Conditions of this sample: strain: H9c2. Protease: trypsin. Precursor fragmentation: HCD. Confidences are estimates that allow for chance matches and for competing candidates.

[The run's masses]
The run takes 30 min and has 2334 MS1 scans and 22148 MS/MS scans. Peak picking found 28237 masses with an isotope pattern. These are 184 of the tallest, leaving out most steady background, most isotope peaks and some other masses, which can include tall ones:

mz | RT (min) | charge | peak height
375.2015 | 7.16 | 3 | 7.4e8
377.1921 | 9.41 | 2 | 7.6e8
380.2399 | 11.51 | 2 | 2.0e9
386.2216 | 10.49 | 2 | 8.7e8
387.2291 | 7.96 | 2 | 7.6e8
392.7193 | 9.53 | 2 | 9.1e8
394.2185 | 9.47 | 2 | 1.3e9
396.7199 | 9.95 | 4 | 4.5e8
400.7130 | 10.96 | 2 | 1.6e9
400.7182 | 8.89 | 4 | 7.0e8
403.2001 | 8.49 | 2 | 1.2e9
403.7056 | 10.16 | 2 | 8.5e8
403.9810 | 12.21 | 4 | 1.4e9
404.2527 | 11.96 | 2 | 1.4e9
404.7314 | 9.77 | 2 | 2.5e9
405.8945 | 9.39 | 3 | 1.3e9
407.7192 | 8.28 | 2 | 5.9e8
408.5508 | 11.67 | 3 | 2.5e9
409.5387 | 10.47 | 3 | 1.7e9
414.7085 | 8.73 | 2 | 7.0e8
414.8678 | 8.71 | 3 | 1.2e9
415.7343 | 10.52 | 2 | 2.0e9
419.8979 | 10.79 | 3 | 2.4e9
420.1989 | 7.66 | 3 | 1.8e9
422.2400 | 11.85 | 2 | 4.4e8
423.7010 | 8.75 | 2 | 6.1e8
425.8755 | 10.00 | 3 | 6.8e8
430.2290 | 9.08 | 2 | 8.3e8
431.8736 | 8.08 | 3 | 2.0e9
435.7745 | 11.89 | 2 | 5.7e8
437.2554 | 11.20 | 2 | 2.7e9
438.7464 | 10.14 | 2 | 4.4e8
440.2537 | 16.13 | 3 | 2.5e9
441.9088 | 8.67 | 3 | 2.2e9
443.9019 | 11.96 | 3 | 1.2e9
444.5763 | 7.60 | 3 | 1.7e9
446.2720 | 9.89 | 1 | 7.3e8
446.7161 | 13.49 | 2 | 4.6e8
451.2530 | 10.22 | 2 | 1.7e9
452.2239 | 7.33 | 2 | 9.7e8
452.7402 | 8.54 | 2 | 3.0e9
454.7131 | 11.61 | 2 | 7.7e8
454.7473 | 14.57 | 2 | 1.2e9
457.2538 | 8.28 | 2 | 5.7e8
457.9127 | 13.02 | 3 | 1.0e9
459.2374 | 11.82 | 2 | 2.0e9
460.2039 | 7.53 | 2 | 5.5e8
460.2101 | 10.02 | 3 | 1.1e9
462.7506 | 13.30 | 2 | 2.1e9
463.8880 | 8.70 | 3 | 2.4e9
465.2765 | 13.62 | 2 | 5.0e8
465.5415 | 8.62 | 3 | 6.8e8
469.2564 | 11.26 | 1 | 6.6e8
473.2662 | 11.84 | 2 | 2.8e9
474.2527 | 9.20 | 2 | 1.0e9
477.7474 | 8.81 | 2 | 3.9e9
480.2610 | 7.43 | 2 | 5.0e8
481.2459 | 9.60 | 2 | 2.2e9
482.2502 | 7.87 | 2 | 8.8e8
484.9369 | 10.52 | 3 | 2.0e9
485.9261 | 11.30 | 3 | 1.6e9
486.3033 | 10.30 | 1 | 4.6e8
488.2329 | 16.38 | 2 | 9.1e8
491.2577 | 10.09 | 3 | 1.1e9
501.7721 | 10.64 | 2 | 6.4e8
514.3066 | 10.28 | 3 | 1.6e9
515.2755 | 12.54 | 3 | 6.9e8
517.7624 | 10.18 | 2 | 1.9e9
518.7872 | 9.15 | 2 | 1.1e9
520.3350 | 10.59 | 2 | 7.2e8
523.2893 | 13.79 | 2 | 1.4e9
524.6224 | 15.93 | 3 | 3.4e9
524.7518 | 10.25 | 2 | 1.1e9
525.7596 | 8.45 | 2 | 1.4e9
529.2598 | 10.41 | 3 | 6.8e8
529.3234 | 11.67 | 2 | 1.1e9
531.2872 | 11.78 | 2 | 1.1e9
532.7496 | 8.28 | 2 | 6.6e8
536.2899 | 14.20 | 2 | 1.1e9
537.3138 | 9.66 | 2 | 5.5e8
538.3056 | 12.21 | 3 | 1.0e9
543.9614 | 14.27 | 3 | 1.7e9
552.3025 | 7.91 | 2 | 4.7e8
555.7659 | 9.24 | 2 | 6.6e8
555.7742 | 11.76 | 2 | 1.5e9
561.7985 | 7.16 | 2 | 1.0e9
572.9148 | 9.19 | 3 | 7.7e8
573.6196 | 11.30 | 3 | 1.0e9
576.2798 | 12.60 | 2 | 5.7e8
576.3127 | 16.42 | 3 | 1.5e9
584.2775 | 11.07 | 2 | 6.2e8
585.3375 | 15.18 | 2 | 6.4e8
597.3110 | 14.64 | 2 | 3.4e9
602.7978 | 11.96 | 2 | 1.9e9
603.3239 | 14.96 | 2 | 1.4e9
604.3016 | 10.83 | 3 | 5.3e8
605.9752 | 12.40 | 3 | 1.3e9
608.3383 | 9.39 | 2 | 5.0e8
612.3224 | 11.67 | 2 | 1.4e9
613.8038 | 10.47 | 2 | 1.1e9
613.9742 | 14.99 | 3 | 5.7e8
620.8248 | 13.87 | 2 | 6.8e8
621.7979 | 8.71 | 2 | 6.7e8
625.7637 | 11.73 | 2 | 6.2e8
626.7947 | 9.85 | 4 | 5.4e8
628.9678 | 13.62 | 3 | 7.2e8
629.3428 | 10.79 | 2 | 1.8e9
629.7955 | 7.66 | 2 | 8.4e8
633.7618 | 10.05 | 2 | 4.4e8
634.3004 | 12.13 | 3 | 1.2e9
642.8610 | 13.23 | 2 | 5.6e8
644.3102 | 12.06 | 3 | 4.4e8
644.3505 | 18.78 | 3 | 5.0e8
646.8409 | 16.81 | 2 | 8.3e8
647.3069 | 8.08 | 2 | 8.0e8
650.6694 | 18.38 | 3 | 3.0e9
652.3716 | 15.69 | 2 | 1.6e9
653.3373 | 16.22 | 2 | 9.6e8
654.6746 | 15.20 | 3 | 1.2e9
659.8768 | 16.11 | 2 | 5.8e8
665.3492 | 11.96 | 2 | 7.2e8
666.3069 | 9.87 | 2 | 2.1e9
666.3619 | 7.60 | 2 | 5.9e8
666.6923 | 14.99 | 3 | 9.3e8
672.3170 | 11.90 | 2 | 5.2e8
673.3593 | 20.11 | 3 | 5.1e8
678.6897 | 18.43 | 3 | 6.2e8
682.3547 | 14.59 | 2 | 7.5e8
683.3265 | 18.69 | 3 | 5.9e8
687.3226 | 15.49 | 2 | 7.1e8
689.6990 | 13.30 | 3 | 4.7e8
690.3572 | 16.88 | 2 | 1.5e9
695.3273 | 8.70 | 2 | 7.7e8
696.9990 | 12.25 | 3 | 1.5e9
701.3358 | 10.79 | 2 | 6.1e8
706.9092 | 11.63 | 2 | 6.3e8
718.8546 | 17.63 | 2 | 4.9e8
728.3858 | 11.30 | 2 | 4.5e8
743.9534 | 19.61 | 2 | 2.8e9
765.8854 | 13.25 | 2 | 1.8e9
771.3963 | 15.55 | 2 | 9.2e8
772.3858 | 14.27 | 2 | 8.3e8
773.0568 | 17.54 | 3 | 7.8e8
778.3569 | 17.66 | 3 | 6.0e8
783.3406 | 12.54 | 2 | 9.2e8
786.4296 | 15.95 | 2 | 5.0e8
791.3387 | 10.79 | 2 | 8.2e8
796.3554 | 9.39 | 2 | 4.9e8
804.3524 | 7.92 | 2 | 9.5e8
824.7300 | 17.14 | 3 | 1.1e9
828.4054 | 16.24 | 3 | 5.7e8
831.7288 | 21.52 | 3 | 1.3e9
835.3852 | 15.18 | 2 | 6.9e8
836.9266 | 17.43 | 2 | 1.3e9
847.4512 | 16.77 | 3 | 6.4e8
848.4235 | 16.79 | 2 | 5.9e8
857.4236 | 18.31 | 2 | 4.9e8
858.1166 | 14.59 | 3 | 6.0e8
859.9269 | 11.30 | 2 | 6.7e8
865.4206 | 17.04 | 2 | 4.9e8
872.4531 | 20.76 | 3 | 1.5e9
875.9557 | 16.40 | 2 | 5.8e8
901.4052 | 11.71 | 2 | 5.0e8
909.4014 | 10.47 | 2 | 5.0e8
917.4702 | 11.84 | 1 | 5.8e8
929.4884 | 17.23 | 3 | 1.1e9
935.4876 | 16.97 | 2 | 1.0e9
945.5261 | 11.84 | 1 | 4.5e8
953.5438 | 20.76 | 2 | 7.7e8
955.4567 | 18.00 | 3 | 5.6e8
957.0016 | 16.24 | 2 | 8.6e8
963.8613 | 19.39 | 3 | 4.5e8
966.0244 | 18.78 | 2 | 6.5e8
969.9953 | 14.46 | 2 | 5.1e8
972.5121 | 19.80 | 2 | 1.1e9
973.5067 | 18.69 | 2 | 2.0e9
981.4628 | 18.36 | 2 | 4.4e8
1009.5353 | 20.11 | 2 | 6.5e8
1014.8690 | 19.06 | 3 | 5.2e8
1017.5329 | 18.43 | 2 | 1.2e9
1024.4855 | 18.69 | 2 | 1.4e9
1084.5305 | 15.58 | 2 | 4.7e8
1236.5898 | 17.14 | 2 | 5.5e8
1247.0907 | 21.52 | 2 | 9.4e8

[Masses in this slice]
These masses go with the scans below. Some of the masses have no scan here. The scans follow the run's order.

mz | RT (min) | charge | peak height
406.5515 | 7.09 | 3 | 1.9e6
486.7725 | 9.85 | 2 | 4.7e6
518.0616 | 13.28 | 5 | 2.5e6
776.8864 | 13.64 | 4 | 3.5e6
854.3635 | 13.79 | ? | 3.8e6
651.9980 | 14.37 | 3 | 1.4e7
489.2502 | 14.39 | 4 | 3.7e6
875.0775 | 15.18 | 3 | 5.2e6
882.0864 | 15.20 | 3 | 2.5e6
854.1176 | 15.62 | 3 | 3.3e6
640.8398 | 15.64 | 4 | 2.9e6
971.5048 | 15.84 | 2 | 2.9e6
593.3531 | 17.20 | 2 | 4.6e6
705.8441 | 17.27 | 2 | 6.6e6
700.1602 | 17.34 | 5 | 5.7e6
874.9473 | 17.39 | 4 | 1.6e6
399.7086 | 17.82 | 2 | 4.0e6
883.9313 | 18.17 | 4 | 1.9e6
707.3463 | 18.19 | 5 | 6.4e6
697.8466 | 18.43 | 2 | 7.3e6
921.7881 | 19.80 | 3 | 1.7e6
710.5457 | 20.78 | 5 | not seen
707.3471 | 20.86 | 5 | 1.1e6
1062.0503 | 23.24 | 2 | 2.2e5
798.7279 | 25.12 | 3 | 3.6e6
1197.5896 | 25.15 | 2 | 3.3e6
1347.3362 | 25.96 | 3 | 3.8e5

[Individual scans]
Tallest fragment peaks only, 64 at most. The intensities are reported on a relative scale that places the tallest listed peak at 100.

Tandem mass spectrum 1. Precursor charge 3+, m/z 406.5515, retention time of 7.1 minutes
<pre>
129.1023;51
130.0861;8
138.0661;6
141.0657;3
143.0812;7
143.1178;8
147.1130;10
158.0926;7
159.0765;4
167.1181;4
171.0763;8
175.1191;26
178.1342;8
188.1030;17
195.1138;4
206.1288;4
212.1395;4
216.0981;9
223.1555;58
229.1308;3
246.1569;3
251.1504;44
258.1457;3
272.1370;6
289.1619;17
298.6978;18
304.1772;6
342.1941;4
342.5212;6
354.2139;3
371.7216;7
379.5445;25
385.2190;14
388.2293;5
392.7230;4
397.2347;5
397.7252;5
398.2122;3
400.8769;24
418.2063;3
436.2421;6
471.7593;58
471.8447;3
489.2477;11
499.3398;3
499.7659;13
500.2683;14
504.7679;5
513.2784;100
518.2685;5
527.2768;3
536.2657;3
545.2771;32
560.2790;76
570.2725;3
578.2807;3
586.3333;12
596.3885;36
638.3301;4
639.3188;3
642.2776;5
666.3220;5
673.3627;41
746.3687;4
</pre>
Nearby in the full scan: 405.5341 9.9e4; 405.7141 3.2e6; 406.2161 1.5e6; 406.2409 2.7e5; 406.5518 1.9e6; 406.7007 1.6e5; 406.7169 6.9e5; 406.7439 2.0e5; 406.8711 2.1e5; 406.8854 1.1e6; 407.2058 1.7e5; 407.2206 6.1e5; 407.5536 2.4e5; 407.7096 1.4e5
Fragment annotation: y1 +R 175.1191; y2 +A 246.1569; y4 +AA 388.2293; y6 +PT 586.3333; y7^2+ +R 371.7216; y8^2+ +E 436.2421; y9^2+ +A 471.7593; y10^2+ +M[Oxidation] 545.2771; y1-NH3 158.0926; y2-NH3 229.1308; y10-CH4SO^2+ 513.2784; y10-H2O^2+ 536.2657; b2-CH4SO 212.1395; precursor-CH4SO^3+ 385.2190; precursor-NH3^3+ 400.8769
Top hit: KM[Oxidation]AERPTAAAR, 99%

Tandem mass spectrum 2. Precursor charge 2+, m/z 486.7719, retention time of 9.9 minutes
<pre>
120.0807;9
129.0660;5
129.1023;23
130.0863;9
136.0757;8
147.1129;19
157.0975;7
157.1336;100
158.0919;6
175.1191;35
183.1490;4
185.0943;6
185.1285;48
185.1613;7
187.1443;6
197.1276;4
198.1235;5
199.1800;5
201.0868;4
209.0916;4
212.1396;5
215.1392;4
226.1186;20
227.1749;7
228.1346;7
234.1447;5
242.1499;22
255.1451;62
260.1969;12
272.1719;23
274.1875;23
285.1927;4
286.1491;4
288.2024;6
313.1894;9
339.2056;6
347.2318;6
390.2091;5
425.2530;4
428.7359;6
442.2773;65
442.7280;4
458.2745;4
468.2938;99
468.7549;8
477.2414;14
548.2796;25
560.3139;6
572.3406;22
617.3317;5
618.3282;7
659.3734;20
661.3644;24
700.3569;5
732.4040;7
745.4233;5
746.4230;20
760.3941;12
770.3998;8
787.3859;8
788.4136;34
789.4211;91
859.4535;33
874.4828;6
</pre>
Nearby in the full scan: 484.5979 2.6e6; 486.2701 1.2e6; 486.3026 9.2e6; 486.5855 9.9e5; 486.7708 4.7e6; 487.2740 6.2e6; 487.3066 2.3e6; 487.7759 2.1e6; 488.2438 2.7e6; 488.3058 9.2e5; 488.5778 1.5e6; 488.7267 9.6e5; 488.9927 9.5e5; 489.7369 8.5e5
Fragment annotation: y1 +K 147.1129; y2 +S 234.1447; y3 +L 347.2318; y5 +PQ 572.3406; y6 +S 659.3734; y7 +E 788.4136; y8 +A 859.4535; b2 +LA 185.1285; y1-H2O 129.1023; y1-NH3 130.0863; y7-H2O 770.3998; a2 157.1336; internal PQL 339.2056
Top hit: LAESPQLSK, 99%

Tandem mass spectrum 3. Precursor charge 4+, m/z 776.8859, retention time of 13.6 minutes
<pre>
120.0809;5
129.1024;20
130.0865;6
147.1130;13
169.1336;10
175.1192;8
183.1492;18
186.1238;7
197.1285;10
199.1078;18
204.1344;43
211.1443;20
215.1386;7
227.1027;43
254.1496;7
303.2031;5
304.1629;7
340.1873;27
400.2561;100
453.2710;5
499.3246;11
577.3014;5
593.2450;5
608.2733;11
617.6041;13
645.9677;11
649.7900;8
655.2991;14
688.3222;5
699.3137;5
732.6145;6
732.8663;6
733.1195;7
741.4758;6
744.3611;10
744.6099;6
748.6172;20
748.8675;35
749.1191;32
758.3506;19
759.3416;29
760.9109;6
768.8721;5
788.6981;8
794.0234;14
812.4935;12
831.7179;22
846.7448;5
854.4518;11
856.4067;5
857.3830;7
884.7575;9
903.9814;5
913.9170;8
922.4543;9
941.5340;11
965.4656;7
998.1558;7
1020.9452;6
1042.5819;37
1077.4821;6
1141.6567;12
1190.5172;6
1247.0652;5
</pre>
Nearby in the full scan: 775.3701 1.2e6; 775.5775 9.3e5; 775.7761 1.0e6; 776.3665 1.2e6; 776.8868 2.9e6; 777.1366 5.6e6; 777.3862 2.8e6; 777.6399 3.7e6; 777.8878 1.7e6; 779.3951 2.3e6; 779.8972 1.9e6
Fragment annotation: y1 +K 147.1130; y2 +G 204.1344; y3 +V 303.2031; y4 +P 400.2561; y5 +V 499.3246; y8 +AEI 812.4935; y9 +E 941.5340; y10 +T 1042.5819; y11 +V 1141.6567; y17^2+ 854.4518; y18^2+ +V 903.9814; y25^3+ 846.7448; y26^3+ +N 884.7575; y27^3+ +I 922.4543; y28^3+ +E 965.4656; y29^4+ +P 748.6172; b2 +IP 211.1443; b3 +E 340.1873; b4 +I 453.2710; b8 856.4067; b12^2+ 649.7900; b18^2+ 913.9170; b19^3+ +H 655.2991; b20^3+ +V 688.3222; b23^3+ +TEA 788.6981; b24^2+ +E 1247.0652; b24^3+ 831.7179; y1-H2O 129.1024; y1-NH3 130.0865; y2-H2O 186.1238; a2 183.1492; internal VP-CO 169.1336; internal VP 197.1285; internal PE-CO 199.1078; internal PE 227.1027; internal PVG 254.1496; y29^4+ M+1 748.8675; y29^4+ M+2 749.1191
Top hit: IPEINSSDM[Oxidation]SAHVTSPSGHVTEAEIVPVGK, 99%

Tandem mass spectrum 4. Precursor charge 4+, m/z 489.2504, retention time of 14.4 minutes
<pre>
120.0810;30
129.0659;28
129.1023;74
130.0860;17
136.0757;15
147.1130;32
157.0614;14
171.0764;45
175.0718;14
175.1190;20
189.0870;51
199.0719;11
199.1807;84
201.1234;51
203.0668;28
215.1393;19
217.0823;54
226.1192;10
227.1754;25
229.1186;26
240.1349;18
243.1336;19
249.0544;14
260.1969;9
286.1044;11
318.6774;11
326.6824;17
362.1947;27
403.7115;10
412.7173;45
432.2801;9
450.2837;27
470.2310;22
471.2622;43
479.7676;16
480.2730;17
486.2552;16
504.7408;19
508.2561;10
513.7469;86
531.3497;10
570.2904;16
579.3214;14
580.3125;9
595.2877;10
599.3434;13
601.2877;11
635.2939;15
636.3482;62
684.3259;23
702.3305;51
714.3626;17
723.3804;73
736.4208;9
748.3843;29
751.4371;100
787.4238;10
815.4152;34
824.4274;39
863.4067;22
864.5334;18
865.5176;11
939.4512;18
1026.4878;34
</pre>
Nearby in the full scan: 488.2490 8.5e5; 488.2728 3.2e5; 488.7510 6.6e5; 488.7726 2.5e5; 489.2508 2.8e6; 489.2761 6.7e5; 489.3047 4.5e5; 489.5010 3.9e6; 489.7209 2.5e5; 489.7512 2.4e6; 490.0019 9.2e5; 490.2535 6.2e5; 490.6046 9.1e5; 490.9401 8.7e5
Fragment annotation: y1 +K 147.1130; y3 +FR 450.2837; y4 +E 579.3214; y5 +G 636.3482; y5^2+ 318.6774; y6 +S 723.3804; y6^2+ 362.1947; y7 +T 824.4274; y7^2+ 412.7173; y8 +D 939.4512; y8^2+ 470.2310; y9 +S 1026.4878; y9^2+ 513.7469; y10^2+ +I 570.2904; b2 +TD 217.0823; b6 702.3305; b7 +I 815.4152; y1-H2O 129.1023; y1-NH3 130.0860; y7-H2O^2+ 403.7115; y9-H2O^2+ 504.7408; b2-H2O 199.0719; b6-H2O 684.3259; a2 189.0870; a7 787.4238; internal SD-CO 175.0718; internal II-CO 199.1807; internal IS 201.1234; internal SD 203.0668; internal LE-CO 215.1393; internal II 227.1754; internal DL 229.1186; internal LE 243.1336; internal DLEK 486.2552; immonium F 120.0810
Top hit: TDLEKDIISDTSGEFRK, 99%

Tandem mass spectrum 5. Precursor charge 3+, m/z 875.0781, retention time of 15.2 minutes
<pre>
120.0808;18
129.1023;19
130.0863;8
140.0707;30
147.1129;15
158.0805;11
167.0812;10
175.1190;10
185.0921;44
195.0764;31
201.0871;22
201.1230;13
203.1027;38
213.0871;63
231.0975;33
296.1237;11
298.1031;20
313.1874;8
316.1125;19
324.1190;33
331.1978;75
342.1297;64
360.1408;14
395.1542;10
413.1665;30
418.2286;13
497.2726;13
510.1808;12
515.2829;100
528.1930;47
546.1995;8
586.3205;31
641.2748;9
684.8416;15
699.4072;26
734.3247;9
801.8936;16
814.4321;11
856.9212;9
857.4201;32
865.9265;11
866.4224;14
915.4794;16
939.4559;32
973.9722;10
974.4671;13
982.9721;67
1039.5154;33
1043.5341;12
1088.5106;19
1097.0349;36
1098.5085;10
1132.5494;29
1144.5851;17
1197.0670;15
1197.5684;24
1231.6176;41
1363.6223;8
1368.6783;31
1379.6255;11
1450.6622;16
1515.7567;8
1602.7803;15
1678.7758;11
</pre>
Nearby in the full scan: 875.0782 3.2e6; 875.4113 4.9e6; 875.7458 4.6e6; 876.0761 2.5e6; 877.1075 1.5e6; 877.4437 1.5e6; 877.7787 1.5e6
Fragment annotation: y1 +K 147.1129; y3 +PS 331.1978; y4 +S 418.2286; y5 +P 515.2829; y6 +A 586.3205; y7 +L 699.4072; y8 +D 814.4321; y9 +T 915.4794; y10 +Q 1043.5341; y11 +T 1144.5851; y12 +S 1231.6176; y13 +H 1368.6783; y13^2+ 684.8416; y14 +F 1515.7567; y15 +S 1602.7803; y15^2+ 801.8936; y16^2+ +Q 865.9265; y17^2+ +F 939.4559; y18^2+ +S 982.9721; y19^2+ +L 1039.5154; y20^2+ +D 1097.0349; y21^2+ +A 1132.5494; y22^2+ +E 1197.0670; b2 +ET 231.0975; b3 +E 360.1408; b5 +AD 546.1995; y1-H2O 129.1023; y1-NH3 130.0863; y3-H2O 313.1874; y5-H2O 497.2726; y16-H2O^2+ 856.9212; y18-H2O^2+ 973.9722; y18-NH3^2+ 974.4671; y20-NH3^2+ 1088.5106; b2-H2O 213.0871; b3-H2O 342.1297; b4-H2O 413.1665; b5-H2O 528.1930; b6-H2O 641.2748; a2 203.1027; internal PS-H2O 167.0812; internal PS 185.0921; internal EA 201.0871; internal LS 201.1230; internal EAD-H2O 298.1031; internal EAD 316.1125; immonium F 120.0808; y16^2+ M+1 866.4224; y22^2+ M+1 1197.5684
Top hit: ETEADLSFQSFHSTQTDLAPSPSK, 99%

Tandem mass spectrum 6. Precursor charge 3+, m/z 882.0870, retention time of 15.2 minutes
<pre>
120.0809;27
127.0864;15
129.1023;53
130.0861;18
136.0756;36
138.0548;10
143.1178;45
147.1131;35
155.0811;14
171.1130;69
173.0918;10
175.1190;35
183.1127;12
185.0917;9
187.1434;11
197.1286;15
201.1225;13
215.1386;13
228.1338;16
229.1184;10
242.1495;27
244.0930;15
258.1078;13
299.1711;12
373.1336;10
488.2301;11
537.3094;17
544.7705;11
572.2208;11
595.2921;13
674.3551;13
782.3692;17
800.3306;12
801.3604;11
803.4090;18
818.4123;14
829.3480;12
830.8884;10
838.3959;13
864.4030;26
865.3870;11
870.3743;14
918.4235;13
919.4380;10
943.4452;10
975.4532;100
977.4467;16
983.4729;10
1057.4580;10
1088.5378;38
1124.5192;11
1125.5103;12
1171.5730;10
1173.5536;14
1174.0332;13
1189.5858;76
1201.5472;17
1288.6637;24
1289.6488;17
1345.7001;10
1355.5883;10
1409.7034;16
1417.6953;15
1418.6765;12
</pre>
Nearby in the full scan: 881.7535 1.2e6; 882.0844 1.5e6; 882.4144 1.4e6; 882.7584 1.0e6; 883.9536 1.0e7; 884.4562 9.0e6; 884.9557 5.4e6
Fragment annotation: y1 +K 147.1131; y3^2+ +FV 197.1286; y5 +GS 537.3094; y6 +H 674.3551; y7 +E 803.4090; y8 +D 918.4235; y9 +G 975.4532; y9^2+ 488.2301; y10 +I 1088.5378; y10^2+ 544.7705; y11 +T 1189.5858; y11^2+ 595.2921; y12 +V 1288.6637; y13 +E 1417.6953; y15^2+ +DQ 830.8884; y20^2+ 1124.5192; y22^2+ +GP 1201.5472; b2 +VA 171.1130; b3 +A 242.1495; b4 +G 299.1711; b9 870.3743; b10 +L 983.4729; b13 +DQE 1355.5883; y1-H2O 129.1023; y1-NH3 130.0861; y11-H2O 1171.5730; y17-NH3^2+ 943.4452; a2 143.1178; internal GP-CO 127.0864; internal GP 155.0811; internal VT-H2O 183.1127; internal PS 185.0917; internal TI-CO 187.1434; internal VT 201.1225; internal TI 215.1386; internal LD 229.1184; internal DQ 244.0930; internal QE 258.1078; internal DQE 373.1336; internal PSEEE 572.2208; immonium F 120.0809
Top hit: VAAGPSEEELDQEVTIGDEHGSFVK as its M+1 isotope, 99%

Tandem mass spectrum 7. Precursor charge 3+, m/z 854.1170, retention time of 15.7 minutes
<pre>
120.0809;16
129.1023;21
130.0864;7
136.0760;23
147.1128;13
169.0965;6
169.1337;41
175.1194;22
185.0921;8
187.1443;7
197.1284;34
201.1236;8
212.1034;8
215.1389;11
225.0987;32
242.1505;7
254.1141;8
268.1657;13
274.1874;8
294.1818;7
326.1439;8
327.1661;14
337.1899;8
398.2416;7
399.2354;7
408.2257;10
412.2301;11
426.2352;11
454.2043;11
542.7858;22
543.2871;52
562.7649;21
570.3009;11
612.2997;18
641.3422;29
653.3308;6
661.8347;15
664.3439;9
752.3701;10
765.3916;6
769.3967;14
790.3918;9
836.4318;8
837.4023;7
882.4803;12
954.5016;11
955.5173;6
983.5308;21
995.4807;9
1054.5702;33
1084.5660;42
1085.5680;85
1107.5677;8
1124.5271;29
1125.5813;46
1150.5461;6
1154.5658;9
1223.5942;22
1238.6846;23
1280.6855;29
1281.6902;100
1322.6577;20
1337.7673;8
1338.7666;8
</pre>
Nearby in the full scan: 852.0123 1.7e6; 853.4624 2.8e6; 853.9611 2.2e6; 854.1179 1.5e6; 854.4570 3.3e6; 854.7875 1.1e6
Fragment annotation: y1 +K 147.1128; y3 +HQ 412.2301; y5 +SA 570.3009; y6 +A 641.3422; y7 +Q 769.3967; y8 +L 882.4803; y9 +T 983.5308; y10 +A 1054.5702; y12 +IA 1238.6846; y13 +V 1337.7673; b2 +SH 225.0987; b3 +T 326.1439; b4 +Q 454.2043; b6 +PI 664.3439; b7 +T 765.3916; b9 +TE 995.4807; b10 +E 1124.5271; b10^2+ 562.7649; b11 +V 1223.5942; b11^2+ 612.2997; b12 +V 1322.6577; b12^2+ 661.8347; y1-H2O 129.1023; y1-NH3 130.0864; y7-NH3 752.3701; y13 M+1 1338.7666
Top hit: SHTQPITTEEVVIAATLQASAHQK, 99%
Probable second peptide in the scan: ASAPVPVPSGPSEELLR (2+, m/z 853.46): y1 175.1194; b4 327.1661; b5 426.2352; y10 1084.5660; y12 1280.6855

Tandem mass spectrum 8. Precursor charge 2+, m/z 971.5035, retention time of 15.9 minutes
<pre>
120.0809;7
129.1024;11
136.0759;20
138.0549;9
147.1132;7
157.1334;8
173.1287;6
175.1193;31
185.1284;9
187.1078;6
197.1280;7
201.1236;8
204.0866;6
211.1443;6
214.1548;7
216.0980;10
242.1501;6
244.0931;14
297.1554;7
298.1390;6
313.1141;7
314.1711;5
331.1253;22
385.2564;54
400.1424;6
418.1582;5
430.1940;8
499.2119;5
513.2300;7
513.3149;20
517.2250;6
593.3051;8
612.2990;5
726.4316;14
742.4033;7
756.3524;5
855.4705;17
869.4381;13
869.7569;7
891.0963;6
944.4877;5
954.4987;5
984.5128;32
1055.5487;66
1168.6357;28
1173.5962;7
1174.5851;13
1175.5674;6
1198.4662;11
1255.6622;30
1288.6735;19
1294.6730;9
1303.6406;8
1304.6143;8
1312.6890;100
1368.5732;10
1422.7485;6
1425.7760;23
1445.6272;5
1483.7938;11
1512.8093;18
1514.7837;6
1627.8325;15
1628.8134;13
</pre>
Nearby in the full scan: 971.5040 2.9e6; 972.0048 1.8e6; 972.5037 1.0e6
Fragment annotation: y1 +R 175.1193; y3 +PL 385.2564; y4 +Q 513.3149; y6 +NV 726.4316; y7 +E 855.4705; y8 +E 984.5128; y9 +A 1055.5487; y10 +L 1168.6357; y11 +S 1255.6622; y12 +G 1312.6890; y13 +L 1425.7760; y14 +S 1512.8093; y15 +D 1627.8325; b2 +VS 187.1078; b4 +QD 430.1940; b5 +S 517.2250; y12-H2O 1294.6730; b3-H2O 297.1554; b3-NH3 298.1390; b5-H2O 499.2119; b6-H2O 612.2990; b8-H2O 756.3524; b9-H2O 869.4381; internal LA-CO 157.1334; internal SL-CO 173.1287; internal LA 185.1284; internal SL 201.1236; internal PL 211.1443; internal SQ 216.0980; internal QD 244.0931; internal SQD-H2O 313.1141; internal LAE 314.1711; internal SQD 331.1253; internal SQDS 418.1582
Top hit: VSQDSLGSLAEENVQPLR, 99%

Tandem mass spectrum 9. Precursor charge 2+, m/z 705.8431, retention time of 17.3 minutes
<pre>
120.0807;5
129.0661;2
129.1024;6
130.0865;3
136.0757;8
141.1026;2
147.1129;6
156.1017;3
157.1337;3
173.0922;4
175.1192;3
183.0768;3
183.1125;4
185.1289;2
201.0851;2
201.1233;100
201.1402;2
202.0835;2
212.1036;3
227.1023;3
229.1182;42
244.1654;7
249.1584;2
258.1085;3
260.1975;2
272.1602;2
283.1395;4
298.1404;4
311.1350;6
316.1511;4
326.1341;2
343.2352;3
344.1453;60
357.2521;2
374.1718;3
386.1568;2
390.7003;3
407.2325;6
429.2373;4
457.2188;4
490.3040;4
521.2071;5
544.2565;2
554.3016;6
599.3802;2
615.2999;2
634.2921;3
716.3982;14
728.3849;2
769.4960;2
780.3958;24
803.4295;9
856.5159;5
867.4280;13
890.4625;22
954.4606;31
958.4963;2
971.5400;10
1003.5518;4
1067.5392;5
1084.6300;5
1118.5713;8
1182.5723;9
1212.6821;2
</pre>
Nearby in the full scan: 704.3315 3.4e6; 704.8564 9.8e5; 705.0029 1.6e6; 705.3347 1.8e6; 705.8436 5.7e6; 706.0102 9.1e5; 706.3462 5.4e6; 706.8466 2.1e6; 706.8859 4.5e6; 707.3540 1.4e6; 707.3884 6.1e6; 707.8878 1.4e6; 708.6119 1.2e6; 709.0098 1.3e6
Fragment annotation: y1 +K 147.1129; y2 +I 260.1975; y3 +M[Oxidation] 407.2325; y4 +F 554.3016; y6 +PE 780.3958; y6^2+ 390.7003; y7 +S 867.4280; y8 +S 954.4606; y9 +I 1067.5392; y10 +D 1182.5723; b2 +DI 229.1182; b3 +D 344.1453; b5 +IS 544.2565; y1-H2O 129.1024; y1-NH3 130.0865; y3-CH4SO 343.2352; y4-CH4SO 490.3040; y6-CH4SO 716.3982; y7-CH4SO 803.4295; y8-CH4SO 890.4625; y9-CH4SO 1003.5518; y10-CH4SO 1118.5713; b3-H2O 326.1341; a2 201.1233; a3 316.1511; internal PE 227.1023; internal PEF 374.1718; internal IDIS 429.2373; internal PEFM[Oxidation] 521.2071; internal PEFM[Oxidation]I 634.2921; immonium F 120.0807
Top hit: DIDISSPEFM[Oxidation]IK, 99%

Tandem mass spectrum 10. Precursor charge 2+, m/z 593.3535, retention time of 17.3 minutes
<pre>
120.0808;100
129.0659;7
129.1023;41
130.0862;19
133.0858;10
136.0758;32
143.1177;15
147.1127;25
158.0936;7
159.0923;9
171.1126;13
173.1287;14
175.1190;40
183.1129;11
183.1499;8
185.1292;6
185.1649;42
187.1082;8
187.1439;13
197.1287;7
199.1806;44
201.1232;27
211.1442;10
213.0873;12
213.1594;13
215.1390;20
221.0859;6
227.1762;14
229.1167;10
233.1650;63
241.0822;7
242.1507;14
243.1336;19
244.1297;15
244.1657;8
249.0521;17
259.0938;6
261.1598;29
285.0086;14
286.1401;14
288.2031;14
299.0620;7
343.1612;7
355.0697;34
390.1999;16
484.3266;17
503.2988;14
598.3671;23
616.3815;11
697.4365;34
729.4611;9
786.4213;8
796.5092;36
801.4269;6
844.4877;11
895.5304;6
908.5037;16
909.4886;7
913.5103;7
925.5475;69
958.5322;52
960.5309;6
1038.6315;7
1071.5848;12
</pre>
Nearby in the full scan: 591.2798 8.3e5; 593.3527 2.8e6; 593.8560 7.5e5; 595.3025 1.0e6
Fragment annotation: y1 +R 175.1190; y4 +PLV 484.3266; y5 +N 598.3671; y6 +V 697.4365; y7 +V 796.5092; y8 +E 925.5475; y9 +L 1038.6315; b2 +FL 261.1598; b3 +E 390.1999; y1-NH3 158.0936; a2 233.1650; immonium F 120.0808
Top hit: FLEVVNPLVR, 99%

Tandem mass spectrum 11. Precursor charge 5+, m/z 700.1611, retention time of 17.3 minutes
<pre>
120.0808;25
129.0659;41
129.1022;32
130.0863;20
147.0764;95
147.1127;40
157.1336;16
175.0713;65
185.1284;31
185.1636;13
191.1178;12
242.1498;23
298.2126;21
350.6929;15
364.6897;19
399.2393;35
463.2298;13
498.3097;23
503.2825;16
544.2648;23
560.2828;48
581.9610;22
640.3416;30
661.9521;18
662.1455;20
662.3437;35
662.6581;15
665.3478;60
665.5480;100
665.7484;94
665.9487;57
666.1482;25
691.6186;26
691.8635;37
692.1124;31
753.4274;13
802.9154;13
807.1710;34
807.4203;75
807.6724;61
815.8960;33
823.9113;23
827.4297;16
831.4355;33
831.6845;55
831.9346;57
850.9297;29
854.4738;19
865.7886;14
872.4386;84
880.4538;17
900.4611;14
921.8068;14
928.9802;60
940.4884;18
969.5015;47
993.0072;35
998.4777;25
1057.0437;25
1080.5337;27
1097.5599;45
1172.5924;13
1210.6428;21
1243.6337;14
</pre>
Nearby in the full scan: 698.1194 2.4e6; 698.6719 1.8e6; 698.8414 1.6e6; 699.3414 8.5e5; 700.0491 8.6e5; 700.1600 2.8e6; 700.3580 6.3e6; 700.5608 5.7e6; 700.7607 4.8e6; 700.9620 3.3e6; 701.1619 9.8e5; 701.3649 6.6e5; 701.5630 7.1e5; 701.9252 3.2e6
Fragment annotation: y1 +K 147.1127; y4 +DLQ 503.2825; y5 +H 640.3416; y6 +L 753.4274; y7 +T 854.4738; y8 +D 969.5015; y9 +Q 1097.5599; y10 +L 1210.6428; y23^3+ 865.7886; y25^3+ +PA 921.8068; y30^5+ 665.3478; b2 +SS 175.0713; y1-H2O 129.1022; y1-NH3 130.0863; y9-NH3 1080.5337; a2 147.0764; internal PVEH 463.2298; internal PPVEH 560.2828; y30^5+ M+1 665.5480; y30^5+ M+2 665.7484; y30^5+ M+3 665.9487
Top hit: SSPPVEHPAGTSTADRDVIIQQLQDTLHDLQK, 90%

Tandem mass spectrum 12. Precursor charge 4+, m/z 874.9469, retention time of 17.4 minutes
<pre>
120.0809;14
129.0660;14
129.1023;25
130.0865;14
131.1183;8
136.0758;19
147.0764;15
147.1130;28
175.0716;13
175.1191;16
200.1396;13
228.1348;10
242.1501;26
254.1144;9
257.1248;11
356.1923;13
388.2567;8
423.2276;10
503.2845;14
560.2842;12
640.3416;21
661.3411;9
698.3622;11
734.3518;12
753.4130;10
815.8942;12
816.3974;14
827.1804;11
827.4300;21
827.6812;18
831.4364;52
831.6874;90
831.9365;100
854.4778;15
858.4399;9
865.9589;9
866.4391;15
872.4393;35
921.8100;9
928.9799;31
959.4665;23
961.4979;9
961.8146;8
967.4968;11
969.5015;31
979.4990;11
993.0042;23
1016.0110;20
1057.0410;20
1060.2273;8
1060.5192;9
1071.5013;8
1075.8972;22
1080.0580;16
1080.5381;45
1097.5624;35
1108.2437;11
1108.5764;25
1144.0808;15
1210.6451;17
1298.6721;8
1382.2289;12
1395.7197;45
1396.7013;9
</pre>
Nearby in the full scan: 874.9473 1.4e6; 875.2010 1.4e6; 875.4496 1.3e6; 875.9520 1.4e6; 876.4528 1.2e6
The same neutral mass as scan 11, in a different charge state and at about the same time. Recurring here: scan 11's y4, y5, y6, y7, y8, y9, y10 and y25^3+.
Fragment annotation: y1 +K 147.1130; y3 +LQ 388.2567; y4 +D 503.2845; y5 +H 640.3416; y6 +L 753.4130; y7 +T 854.4778; y8 +D 969.5015; y9 +Q 1097.5624; y10 +L 1210.6451; y25^2+ 1382.2289; y25^3+ 921.8100; y26^3+ +H 967.4968; y29^3+ +PVE 1075.8972; y30^3+ +P 1108.2437; y30^4+ 831.4364; b2 +SS 175.0716; b7 734.3518; b10 +PAG 959.4665; b11 +T 1060.5192; b20^2+ 1016.0110; b21^2+ +Q 1080.0580; b22^2+ +Q 1144.0808; y1-H2O 129.1023; y1-NH3 130.0865; y9-NH3 1080.5381; y11-NH3^2+ 661.3411; b3-H2O 254.1144; a2 147.0764; internal PPVE 423.2276; internal PPVEH 560.2842; y30^4+ M+1 831.6874; y30^4+ M+2 831.9365; y30^3+ M+1 1108.5764
Top hit: SSPPVEHPAGTSTADRDVIIQQLQDTLHDLQK, 99%

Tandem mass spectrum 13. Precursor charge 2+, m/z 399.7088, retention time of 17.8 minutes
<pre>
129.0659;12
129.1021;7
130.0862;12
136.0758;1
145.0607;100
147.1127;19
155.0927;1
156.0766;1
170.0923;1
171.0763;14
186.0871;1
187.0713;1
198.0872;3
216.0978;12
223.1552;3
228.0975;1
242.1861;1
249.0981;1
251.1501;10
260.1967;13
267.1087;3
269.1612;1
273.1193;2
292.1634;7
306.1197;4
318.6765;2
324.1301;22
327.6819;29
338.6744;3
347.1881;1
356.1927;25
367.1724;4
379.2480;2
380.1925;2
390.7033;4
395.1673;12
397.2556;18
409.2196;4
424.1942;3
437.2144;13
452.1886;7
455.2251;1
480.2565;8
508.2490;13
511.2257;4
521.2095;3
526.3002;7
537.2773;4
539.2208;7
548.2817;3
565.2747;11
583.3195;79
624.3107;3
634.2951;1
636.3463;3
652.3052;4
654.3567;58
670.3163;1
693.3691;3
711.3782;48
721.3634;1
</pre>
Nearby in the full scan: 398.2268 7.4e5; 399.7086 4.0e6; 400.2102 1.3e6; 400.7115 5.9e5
Fragment annotation: y1 +K 147.1127; y2 +L 260.1967; y3 +H 397.2556; y5 +EG 583.3195; y5^2+ 292.1634; y6 +Q 711.3782; y6^2+ 356.1927; b2 +SQ 216.0978; b5 +EGH 539.2208; b6 +L 652.3052; y1-H2O 129.1021; y1-NH3 130.0862; y2-H2O 242.1861; y3-H2O 379.2480; y6-H2O 693.3691; y6-H2O^2+ 347.1881; b2-H2O 198.0872; b5-H2O 521.2095; b6-H2O 634.2951; a5 511.2257; a6 624.3107; precursor-H2O^2+ 390.7033; internal EG 187.0713; internal HL-CO 223.1552; internal HL 251.1501; internal EGH-H2O 306.1197; internal EGH 324.1301; internal EGHL 437.2144; internal QEGH 452.1886
Top hit: SQEGHLK, 55%; SQGEHLK, 40%

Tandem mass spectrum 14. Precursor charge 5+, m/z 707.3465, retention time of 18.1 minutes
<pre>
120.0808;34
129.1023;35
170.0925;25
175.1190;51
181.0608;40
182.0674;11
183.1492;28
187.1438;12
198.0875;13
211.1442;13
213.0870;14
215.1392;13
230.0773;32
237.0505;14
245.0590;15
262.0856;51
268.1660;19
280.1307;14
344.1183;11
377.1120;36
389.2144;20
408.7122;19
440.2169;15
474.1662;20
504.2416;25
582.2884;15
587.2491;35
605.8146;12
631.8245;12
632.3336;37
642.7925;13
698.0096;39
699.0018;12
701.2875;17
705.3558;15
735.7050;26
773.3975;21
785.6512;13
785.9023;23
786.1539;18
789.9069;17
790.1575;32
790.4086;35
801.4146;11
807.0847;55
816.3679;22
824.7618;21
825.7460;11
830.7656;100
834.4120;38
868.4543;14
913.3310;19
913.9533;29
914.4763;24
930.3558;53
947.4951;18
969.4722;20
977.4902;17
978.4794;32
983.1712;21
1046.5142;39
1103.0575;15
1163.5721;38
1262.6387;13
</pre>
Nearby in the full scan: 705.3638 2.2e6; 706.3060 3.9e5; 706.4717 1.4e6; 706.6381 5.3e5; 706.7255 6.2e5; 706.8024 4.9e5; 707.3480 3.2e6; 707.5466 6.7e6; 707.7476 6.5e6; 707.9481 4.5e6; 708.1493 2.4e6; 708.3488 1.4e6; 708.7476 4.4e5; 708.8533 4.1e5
Fragment annotation: y1 +R 175.1190; y3 +VD 389.2144; y4 +D 504.2416; y5 +K 632.3336; y6 +W[Oxidation] 834.4120; y7 +L 947.4951; y9 +SE 1163.5721; y9^2+ 582.2884; y10 +V 1262.6387; y10^2+ 631.8245; y11^2+ +F 705.3558; y15^2+ 913.9533; y17^2+ +HQ 1046.5142; y17^3+ 698.0096; y18^2+ +L 1103.0575; y18^3+ 735.7050; y19^3+ +L 773.3975; y20^3+ +T 807.0847; y21^3+ +A 830.7656; y22^3+ +I 868.4543; b2 +NM[Oxidation] 262.0856; b3 +D 377.1120; b4 +P 474.1662; b5 +L 587.2491; b6 +N 701.2875; b8 +DN 930.3558; y16-NH3^2+ 969.4722; b2-CH4SO 198.0875; b2-NH3 245.0590; b8-NH3 913.3310; internal PL-CO 183.1492; internal TL-CO 187.1438; internal PL 211.1442; internal DP 213.0870; internal TL 215.1392; internal ND 230.0773; internal NDN 344.1183; internal DPLN 440.2169; immonium F 120.0808
Top hit: NM[Oxidation]DPLNDNIATLLHQSSDKFVSELW[Oxidation]KDVDR, 90%

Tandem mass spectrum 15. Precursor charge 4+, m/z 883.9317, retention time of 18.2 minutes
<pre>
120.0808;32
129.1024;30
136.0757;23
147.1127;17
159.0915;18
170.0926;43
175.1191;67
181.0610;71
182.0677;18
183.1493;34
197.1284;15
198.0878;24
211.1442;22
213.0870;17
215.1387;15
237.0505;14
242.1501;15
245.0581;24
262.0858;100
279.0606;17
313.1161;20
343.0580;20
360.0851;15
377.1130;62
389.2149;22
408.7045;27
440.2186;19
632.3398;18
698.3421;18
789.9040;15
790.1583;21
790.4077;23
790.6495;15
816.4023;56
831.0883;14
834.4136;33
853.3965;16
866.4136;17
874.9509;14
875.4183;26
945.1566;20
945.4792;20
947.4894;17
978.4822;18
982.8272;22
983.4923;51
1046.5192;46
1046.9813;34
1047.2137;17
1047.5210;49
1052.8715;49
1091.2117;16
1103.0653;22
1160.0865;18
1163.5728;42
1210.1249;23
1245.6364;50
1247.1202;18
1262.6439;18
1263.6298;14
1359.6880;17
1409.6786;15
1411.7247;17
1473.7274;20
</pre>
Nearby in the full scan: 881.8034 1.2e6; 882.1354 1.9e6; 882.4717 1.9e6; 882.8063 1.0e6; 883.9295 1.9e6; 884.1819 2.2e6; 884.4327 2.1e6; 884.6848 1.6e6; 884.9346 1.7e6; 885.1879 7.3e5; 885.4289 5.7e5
The same neutral mass as scan 14, at another charge and at about the same time. Shared peaks include that scan's y3, y5, y6, y7, y9, y10, y17^2+ and y18^2+.
Fragment annotation: y1 +R 175.1191; y3 +VD 389.2149; y5 +KD 632.3398; y6 +W[Oxidation] 834.4136; y7 +L 947.4894; y9 +SE 1163.5728; y10 +V 1262.6439; y17^2+ 1046.5192; y18^2+ +L 1103.0653; y20^2+ +TL 1210.1249; y21^2+ +A 1245.6364; y25^2+ 1473.7274; y25^3+ 982.8272; y27^3+ +PL 1052.8715; y27^4+ 789.9040; y28^3+ +D 1091.2117; b2 +NM[Oxidation] 262.0858; b3 +D 377.1130; y6-H2O 816.4023; y6-H2O^2+ 408.7045; b2-CH4SO 198.0878; b2-NH3 245.0581; b3-CH4SO 313.1161; b3-NH3 360.0851; internal PL-CO 183.1493; internal TL-H2O 197.1284; internal PL 211.1442; internal DP 213.0870; internal TL 215.1387; immonium F 120.0808; immonium W 159.0915; y27^4+ M+1 790.1583; y27^4+ M+2 790.4077
Top hit: NM[Oxidation]DPLNDNIATLLHQSSDKFVSELW[Oxidation]KDVDR, 90%

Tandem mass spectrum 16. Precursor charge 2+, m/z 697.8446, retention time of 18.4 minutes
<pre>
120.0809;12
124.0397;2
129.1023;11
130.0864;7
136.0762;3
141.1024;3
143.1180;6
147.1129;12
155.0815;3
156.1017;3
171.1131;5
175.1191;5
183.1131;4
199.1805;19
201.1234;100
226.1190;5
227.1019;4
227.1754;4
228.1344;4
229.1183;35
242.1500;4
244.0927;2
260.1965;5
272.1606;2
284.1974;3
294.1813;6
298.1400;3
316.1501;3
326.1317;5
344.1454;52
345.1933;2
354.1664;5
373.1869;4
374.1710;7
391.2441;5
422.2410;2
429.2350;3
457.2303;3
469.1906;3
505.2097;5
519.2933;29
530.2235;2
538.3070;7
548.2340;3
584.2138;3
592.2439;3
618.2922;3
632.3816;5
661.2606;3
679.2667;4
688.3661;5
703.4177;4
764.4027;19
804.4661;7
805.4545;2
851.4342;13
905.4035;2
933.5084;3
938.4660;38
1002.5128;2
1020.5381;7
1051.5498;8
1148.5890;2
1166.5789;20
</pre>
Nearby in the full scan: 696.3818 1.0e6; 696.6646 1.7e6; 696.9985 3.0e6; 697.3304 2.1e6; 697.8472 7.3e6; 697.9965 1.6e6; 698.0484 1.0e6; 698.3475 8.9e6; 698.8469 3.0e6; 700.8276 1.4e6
Against scan 9, this peptide measures about 16.00 Da lighter. Recurring here: scan 9's b2, b3, y1 and y2. Moved by the same mass: that scan's y4 to 538.3070, y6 to 764.4027, y7 to 851.4342, y8 to 938.4660, y9 to 1051.5498.
Fragment annotation: y1 +K 147.1129; y2 +I 260.1965; y4 +FM 538.3070; y6 +PE 764.4027; y7 +S 851.4342; y8 +S 938.4660; y9 +I 1051.5498; y10 +D 1166.5789; b2 +DI 229.1183; b3 +D 344.1454; b4 +I 457.2303; y1-H2O 129.1023; y1-NH3 130.0864; b3-H2O 326.1317; a2 201.1234; a3 316.1501; a4 429.2350; internal PE 227.1019; internal PEF 374.1710; internal PEFM 505.2097; internal PEFMI 618.2922; immonium F 120.0809
Top hit: DIDISSPEFMIK, 99%

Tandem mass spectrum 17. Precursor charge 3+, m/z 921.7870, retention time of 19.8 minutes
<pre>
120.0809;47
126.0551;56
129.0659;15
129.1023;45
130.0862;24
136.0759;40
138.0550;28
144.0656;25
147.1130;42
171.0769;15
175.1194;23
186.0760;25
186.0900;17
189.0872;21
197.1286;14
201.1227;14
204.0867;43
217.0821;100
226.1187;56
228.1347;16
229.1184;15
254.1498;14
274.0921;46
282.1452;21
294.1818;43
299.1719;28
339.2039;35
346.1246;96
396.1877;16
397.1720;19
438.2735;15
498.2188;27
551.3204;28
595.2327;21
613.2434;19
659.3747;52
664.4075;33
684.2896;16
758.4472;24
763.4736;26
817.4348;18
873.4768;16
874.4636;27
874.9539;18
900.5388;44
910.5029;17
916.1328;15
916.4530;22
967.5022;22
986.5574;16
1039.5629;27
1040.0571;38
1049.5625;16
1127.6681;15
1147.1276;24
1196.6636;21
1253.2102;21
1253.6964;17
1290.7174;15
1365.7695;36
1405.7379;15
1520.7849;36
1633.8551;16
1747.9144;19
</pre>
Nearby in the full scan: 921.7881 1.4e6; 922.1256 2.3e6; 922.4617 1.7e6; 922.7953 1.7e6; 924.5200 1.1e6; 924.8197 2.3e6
Fragment annotation: y1 +K 147.1130; y2 +F 294.1818; y3^2+ +V 197.1286; y5 +AS 551.3204; y6 +I 664.4075; y7 +V 763.4736; y8 +H 900.5388; y10 +NI 1127.6681; y11 +Y 1290.7174; y12 +D 1405.7379; y13 +D 1520.7849; y14 +L 1633.8551; y14^2+ 817.4348; y15 +N 1747.9144; y15^2+ 874.4636; y17^2+ +SV 967.5022; b2 +QG 186.0900; b3 +L 299.1719; y1-H2O 129.1023; y1-NH3 130.0862; b3-NH3 282.1452; b4-H2O 396.1877; b4-NH3 397.1720; b5-NH3 498.2188; b6-NH3 613.2434; b7-NH3 684.2896; immonium F 120.0809; immonium Y 136.0759
Top hit: QGLDTDAESVNLDDYNIHVIASVFK, 99%

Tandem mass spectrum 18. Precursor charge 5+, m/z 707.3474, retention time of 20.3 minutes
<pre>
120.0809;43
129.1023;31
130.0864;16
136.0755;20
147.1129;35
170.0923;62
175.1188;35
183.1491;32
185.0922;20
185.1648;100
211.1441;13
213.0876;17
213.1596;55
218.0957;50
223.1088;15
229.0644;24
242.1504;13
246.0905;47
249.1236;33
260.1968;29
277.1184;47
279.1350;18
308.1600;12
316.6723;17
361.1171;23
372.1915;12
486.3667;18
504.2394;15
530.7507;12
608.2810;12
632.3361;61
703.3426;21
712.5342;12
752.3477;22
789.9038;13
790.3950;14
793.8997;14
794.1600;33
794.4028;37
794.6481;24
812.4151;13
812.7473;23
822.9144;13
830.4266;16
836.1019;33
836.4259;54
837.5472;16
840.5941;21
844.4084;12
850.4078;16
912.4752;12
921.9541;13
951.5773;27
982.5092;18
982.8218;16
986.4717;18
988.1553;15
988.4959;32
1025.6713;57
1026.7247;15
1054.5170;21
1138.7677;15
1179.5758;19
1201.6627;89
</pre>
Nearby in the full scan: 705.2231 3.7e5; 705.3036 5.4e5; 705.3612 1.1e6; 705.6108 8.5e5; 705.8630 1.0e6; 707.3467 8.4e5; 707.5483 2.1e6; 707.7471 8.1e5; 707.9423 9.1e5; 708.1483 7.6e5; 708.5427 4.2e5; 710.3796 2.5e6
Fragment annotation: y1 +R 175.1188; y4 +DVD 504.2394; y5 +K 632.3361; y5^2+ 316.6723; y6 +W[Dioxidation] 850.4078; y9 +SEL 1179.5758; y15^2+ 921.9541; y20^3+ 812.4151; y21^3+ +A 836.1019; y25^3+ 988.1553; b2 +NM 246.0905; b3 +D 361.1171; b19^2+ 1054.5170; b19^3+ 703.3426; y3-NH3 372.1915; y5-NH3^2+ 308.1600; b2-NH3 229.0644; a2 218.0957; immonium F 120.0809; y20^3+ M+1 812.7473; y25^3+ M+1 988.4959
Top hit: NMDPLNDNIATLLHQSSDKFVSELW[Dioxidation]KDVDR, 40%; something unlisted, 60%

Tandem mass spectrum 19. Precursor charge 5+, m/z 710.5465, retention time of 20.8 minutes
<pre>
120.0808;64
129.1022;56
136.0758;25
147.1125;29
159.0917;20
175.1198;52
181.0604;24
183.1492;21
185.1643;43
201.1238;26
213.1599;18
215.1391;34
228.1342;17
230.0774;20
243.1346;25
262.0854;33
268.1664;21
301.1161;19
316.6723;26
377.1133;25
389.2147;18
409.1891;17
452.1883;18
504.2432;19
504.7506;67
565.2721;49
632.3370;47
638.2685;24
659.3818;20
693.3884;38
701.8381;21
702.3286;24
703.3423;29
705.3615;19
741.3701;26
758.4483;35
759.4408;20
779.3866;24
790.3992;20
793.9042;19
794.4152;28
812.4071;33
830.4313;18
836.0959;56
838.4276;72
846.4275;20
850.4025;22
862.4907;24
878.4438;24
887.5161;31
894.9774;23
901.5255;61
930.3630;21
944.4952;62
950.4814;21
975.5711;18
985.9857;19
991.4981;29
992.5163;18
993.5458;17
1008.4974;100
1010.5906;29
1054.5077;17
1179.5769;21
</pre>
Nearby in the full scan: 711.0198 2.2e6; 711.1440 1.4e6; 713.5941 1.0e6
Fragment annotation: y1 +R 175.1198; y3 +VD 389.2147; y4 +D 504.2432; y5 +K 632.3370; y5^2+ 316.6723; y6 +W[Dioxidation] 850.4025; y9 +SEL 1179.5769; y14^2+ 878.4438; y16^2+ +QS 985.9857; y17^2+ +H 1054.5077; y17^3+ 703.3423; y20^3+ +TLL 812.4071; y21^3+ +A 836.0959; b2 +NM[Oxidation] 262.0854; b3 +D 377.1133; b8 930.3630; immonium F 120.0808; immonium W 159.0917
Top hit: NM[Oxidation]DPLNDNIATLLHQSSDKFVSELW[Dioxidation]KDVDR, 40%; something unlisted, 60%

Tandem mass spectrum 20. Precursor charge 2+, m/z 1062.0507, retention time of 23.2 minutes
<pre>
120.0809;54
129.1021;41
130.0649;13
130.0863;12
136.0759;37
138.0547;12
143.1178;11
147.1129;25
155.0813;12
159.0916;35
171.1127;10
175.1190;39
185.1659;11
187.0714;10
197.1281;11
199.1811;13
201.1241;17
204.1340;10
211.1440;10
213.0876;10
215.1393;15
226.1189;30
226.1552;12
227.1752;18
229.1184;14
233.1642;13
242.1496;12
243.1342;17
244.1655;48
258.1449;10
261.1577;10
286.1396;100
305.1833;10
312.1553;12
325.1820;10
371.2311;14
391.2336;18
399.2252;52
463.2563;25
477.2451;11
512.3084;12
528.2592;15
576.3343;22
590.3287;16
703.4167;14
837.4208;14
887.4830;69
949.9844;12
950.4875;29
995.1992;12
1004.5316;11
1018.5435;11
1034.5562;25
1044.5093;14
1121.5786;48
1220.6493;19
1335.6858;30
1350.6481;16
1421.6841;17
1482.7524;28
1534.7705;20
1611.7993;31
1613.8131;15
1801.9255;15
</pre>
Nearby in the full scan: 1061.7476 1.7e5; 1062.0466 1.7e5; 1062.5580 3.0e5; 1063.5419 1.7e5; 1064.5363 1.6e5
Fragment annotation: y1 +K 147.1129; y3 +AS 305.1833; y5 +SA 463.2563; y6 +I 576.3343; y9 +PDV 887.4830; y10 +F 1034.5562; y11 +S 1121.5786; y12 +V 1220.6493; y13 +D 1335.6858; y14 +F 1482.7524; y15 +E 1611.7993; b3 +GDL 286.1396; b4 +L 399.2252; b5 +I 512.3084; y1-H2O 129.1021; y1-NH3 130.0863; a3 258.1449; a4 371.2311; internal LL-CO 199.1811; internal IS 201.1241; internal PD 213.0876; internal IE-CO 215.1393; internal LL 227.1752; internal DL 229.1184; internal IE 243.1342; internal PDV 312.1553; immonium F 120.0809
Top hit: GDLLIEFDVSFPDVISAASK, 99%

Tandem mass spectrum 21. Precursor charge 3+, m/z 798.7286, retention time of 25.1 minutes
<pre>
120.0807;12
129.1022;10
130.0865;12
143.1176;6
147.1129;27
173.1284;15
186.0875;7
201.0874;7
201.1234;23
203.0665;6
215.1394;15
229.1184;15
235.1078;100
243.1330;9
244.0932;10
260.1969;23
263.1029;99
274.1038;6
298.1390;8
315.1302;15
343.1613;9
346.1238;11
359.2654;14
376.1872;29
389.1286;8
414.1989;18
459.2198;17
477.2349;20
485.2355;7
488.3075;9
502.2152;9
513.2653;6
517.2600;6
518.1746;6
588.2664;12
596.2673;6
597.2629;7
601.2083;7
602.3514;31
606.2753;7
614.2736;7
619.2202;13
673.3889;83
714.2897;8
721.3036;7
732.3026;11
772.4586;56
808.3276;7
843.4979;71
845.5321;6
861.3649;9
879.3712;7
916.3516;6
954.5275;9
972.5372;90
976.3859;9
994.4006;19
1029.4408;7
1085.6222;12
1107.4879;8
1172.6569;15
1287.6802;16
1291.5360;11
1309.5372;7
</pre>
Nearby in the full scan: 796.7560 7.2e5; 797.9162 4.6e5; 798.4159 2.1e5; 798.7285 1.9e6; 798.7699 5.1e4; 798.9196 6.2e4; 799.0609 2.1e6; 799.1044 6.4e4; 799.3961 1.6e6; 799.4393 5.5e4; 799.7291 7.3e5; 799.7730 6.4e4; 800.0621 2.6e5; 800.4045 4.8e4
Fragment annotation: y1 +K 147.1129; y2 +L 260.1969; y3 +V 359.2654; y4 +E 488.3075; y5 +N 602.3514; y6 +A 673.3889; y7 +V 772.4586; y8 +A 843.4979; y9 +E 972.5372; y10 +I 1085.6222; y11 +S 1172.6569; y12 +D 1287.6802; b2 +DF 263.1029; b3 +L 376.1872; b4 +T 477.2349; b5 +E 606.2753; b6 +D 721.3036; b8 +SA 879.3712; b9 +D 994.4006; b10 +L 1107.4879; b12 +DS 1309.5372; y1-H2O 129.1022; y1-NH3 130.0865; y9-H2O 954.5275; b4-H2O 459.2198; b5-H2O 588.2664; b8-H2O 861.3649; b9-H2O 976.3859; b12-H2O 1291.5360; a2 235.1078; internal SI-CO 173.1284; internal AN 186.0875; internal EA 201.0874; internal SI 201.1234; internal DS 203.0665; internal LT 215.1394; internal DL 229.1184; internal IE 243.1330; internal NE 244.0932; internal DSA 274.1038; internal ANE 315.1302; internal NEV 343.1613; internal TED 346.1238; internal DSAD 389.1286; internal VANE 414.1989; immonium F 120.0807
Top hit: DFLTEDSADLDSIEAVANEVLK, 99%

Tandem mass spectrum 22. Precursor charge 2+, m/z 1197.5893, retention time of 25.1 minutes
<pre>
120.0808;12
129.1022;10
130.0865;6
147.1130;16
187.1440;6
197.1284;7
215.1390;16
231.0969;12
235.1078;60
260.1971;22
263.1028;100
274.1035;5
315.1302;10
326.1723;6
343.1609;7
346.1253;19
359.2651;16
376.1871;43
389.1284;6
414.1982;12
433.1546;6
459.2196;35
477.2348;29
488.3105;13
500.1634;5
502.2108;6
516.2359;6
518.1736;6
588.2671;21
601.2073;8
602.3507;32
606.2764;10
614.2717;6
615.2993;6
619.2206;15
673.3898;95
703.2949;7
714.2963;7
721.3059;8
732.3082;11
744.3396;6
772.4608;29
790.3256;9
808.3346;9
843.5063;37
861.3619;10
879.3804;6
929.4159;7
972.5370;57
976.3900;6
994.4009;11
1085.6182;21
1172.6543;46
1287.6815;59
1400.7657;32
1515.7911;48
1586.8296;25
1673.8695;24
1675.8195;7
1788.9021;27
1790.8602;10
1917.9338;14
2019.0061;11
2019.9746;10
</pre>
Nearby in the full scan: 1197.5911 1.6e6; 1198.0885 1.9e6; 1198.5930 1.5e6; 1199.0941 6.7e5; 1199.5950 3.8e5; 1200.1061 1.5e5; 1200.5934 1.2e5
The same neutral mass as scan 21, at another charge and at about the same time. The peaks in common include scan 21's y4, y5, y6, y7, y9, y10, y11 and y12.
Fragment annotation: y1 +K 147.1130; y2 +L 260.1971; y3 +V 359.2651; y4 +E 488.3105; y5 +N 602.3507; y6 +A 673.3898; y7 +V 772.4608; y9 +EA 972.5370; y10 +I 1085.6182; y11 +S 1172.6543; y12 +D 1287.6815; y13 +L 1400.7657; y14 +D 1515.7911; y15 +A 1586.8296; y16 +S 1673.8695; y17 +D 1788.9021; y18 +E 1917.9338; b2 +DF 263.1028; b3 +L 376.1871; b4 +T 477.2348; b5 +E 606.2764; b6 +D 721.3059; b7 +S 808.3346; b8 +A 879.3804; b9 +D 994.4009; y1-H2O 129.1022; y1-NH3 130.0865; b4-H2O 459.2196; b5-H2O 588.2671; b6-H2O 703.2949; b7-H2O 790.3256; b8-H2O 861.3619; b9-H2O 976.3900; a2 235.1078; internal LT-CO 187.1440; internal LT-H2O 197.1284; internal LT 215.1390; internal TE 231.0969; internal DSA 274.1035; internal ANE 315.1302; internal NEV 343.1609; internal TED 346.1253; internal DSAD 389.1284; internal VANE 414.1982; internal TEDS 433.1546; immonium F 120.0808
Top hit: DFLTEDSADLDSIEAVANEVLK, 99%

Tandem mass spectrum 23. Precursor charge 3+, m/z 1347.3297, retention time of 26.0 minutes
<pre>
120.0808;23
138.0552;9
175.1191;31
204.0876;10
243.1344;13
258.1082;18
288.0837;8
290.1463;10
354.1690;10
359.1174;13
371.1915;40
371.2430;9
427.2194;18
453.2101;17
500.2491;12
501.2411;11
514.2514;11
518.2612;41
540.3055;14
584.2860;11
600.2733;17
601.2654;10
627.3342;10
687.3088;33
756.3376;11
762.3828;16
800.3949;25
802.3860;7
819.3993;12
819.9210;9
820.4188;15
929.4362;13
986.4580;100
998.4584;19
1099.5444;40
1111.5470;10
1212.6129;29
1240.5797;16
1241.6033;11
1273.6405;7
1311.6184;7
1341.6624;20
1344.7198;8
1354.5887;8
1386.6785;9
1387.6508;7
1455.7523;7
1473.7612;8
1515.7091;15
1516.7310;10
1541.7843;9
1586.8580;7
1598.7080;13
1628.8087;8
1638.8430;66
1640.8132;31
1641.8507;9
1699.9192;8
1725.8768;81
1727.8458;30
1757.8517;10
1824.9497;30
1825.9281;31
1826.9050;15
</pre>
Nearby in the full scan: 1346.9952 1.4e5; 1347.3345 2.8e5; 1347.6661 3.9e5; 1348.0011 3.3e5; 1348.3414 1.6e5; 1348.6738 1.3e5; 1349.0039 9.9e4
Fragment annotation: y1 +R 175.1191; y2 +D 290.1463; y3 +Y 453.2101; y4 +F 600.2733; y5 +S 687.3088; y6 +L 800.3949; y7 +E 929.4362; y8 +G 986.4580; y9 +I 1099.5444; y10 +L 1212.6129; y11 +E 1341.6624; y13 +SL 1541.7843; y14 +P 1638.8430; y14^2+ 819.9210; y15 +S 1725.8768; y16 +V 1824.9497; b2 +QE 258.1082; b3 +L 371.1915; b4 +F 518.2612; b6 +PF 762.3828; b7 +G 819.3993; b13 1386.6785; b14 +E 1515.7091; b15 +L 1628.8087; b16 +E 1757.8517; b3-NH3 354.1690; b4-H2O 500.2491; b4-NH3 501.2411; b7-NH3 802.3860; internal EL 243.1344; internal GDD 288.0837; internal AGDD 359.1174; internal PSLE 427.2194; internal PSLEL 540.3055; internal PFGPGQ 584.2860; immonium F 120.0808; y14^2+ M+1 820.4188
Top hit: QELFPFGPGQGDLELEAGDDVVSPSLELIGELSFYDR as its M+1 isotope, 99%

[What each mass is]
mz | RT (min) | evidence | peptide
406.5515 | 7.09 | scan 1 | KM[Oxidation]AERPTAAAR
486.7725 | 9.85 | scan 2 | LAESPQLSK
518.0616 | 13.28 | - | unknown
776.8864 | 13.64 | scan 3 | IPEINSSDM[Oxidation]SAHVTSPSGHVTEAEIVPVGK
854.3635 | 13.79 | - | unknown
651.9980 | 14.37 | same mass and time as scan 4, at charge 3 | TDLEKDIISDTSGEFRK
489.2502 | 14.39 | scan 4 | TDLEKDIISDTSGEFRK
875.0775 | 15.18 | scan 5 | ETEADLSFQSFHSTQTDLAPSPSK
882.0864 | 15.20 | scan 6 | VAAGPSEEELDQEVTIGDEHGSFVK as its M+1 isotope
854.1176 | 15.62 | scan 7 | SHTQPITTEEVVIAATLQASAHQK
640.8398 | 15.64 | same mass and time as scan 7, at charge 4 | SHTQPITTEEVVIAATLQASAHQK
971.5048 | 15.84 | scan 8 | VSQDSLGSLAEENVQPLR
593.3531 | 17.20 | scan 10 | FLEVVNPLVR
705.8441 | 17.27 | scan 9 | DIDISSPEFM[Oxidation]IK
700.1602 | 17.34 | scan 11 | SSPPVEHPAGTSTADRDVIIQQLQDTLHDLQK
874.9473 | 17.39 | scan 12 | SSPPVEHPAGTSTADRDVIIQQLQDTLHDLQK
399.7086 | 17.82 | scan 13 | SQEGHLK (uncertain)
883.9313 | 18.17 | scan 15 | NM[Oxidation]DPLNDNIATLLHQSSDKFVSELW[Oxidation]KDVDR
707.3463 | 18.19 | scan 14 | NM[Oxidation]DPLNDNIATLLHQSSDKFVSELW[Oxidation]KDVDR
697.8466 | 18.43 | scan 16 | DIDISSPEFMIK
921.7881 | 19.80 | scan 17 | QGLDTDAESVNLDDYNIHVIASVFK
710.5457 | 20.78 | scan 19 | NM[Oxidation]DPLNDNIATLLHQSSDKFVSELW[Dioxidation]KDVDR (only a guess)
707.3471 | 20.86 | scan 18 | NMDPLNDNIATLLHQSSDKFVSELW[Dioxidation]KDVDR (only a guess)
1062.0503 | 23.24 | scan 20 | GDLLIEFDVSFPDVISAASK
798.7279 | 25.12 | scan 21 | DFLTEDSADLDSIEAVANEVLK
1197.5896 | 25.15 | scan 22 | DFLTEDSADLDSIEAVANEVLK
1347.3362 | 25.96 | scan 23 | QELFPFGPGQGDLELEAGDDVVSPSLELIGELSFYDR as its M+1 isotope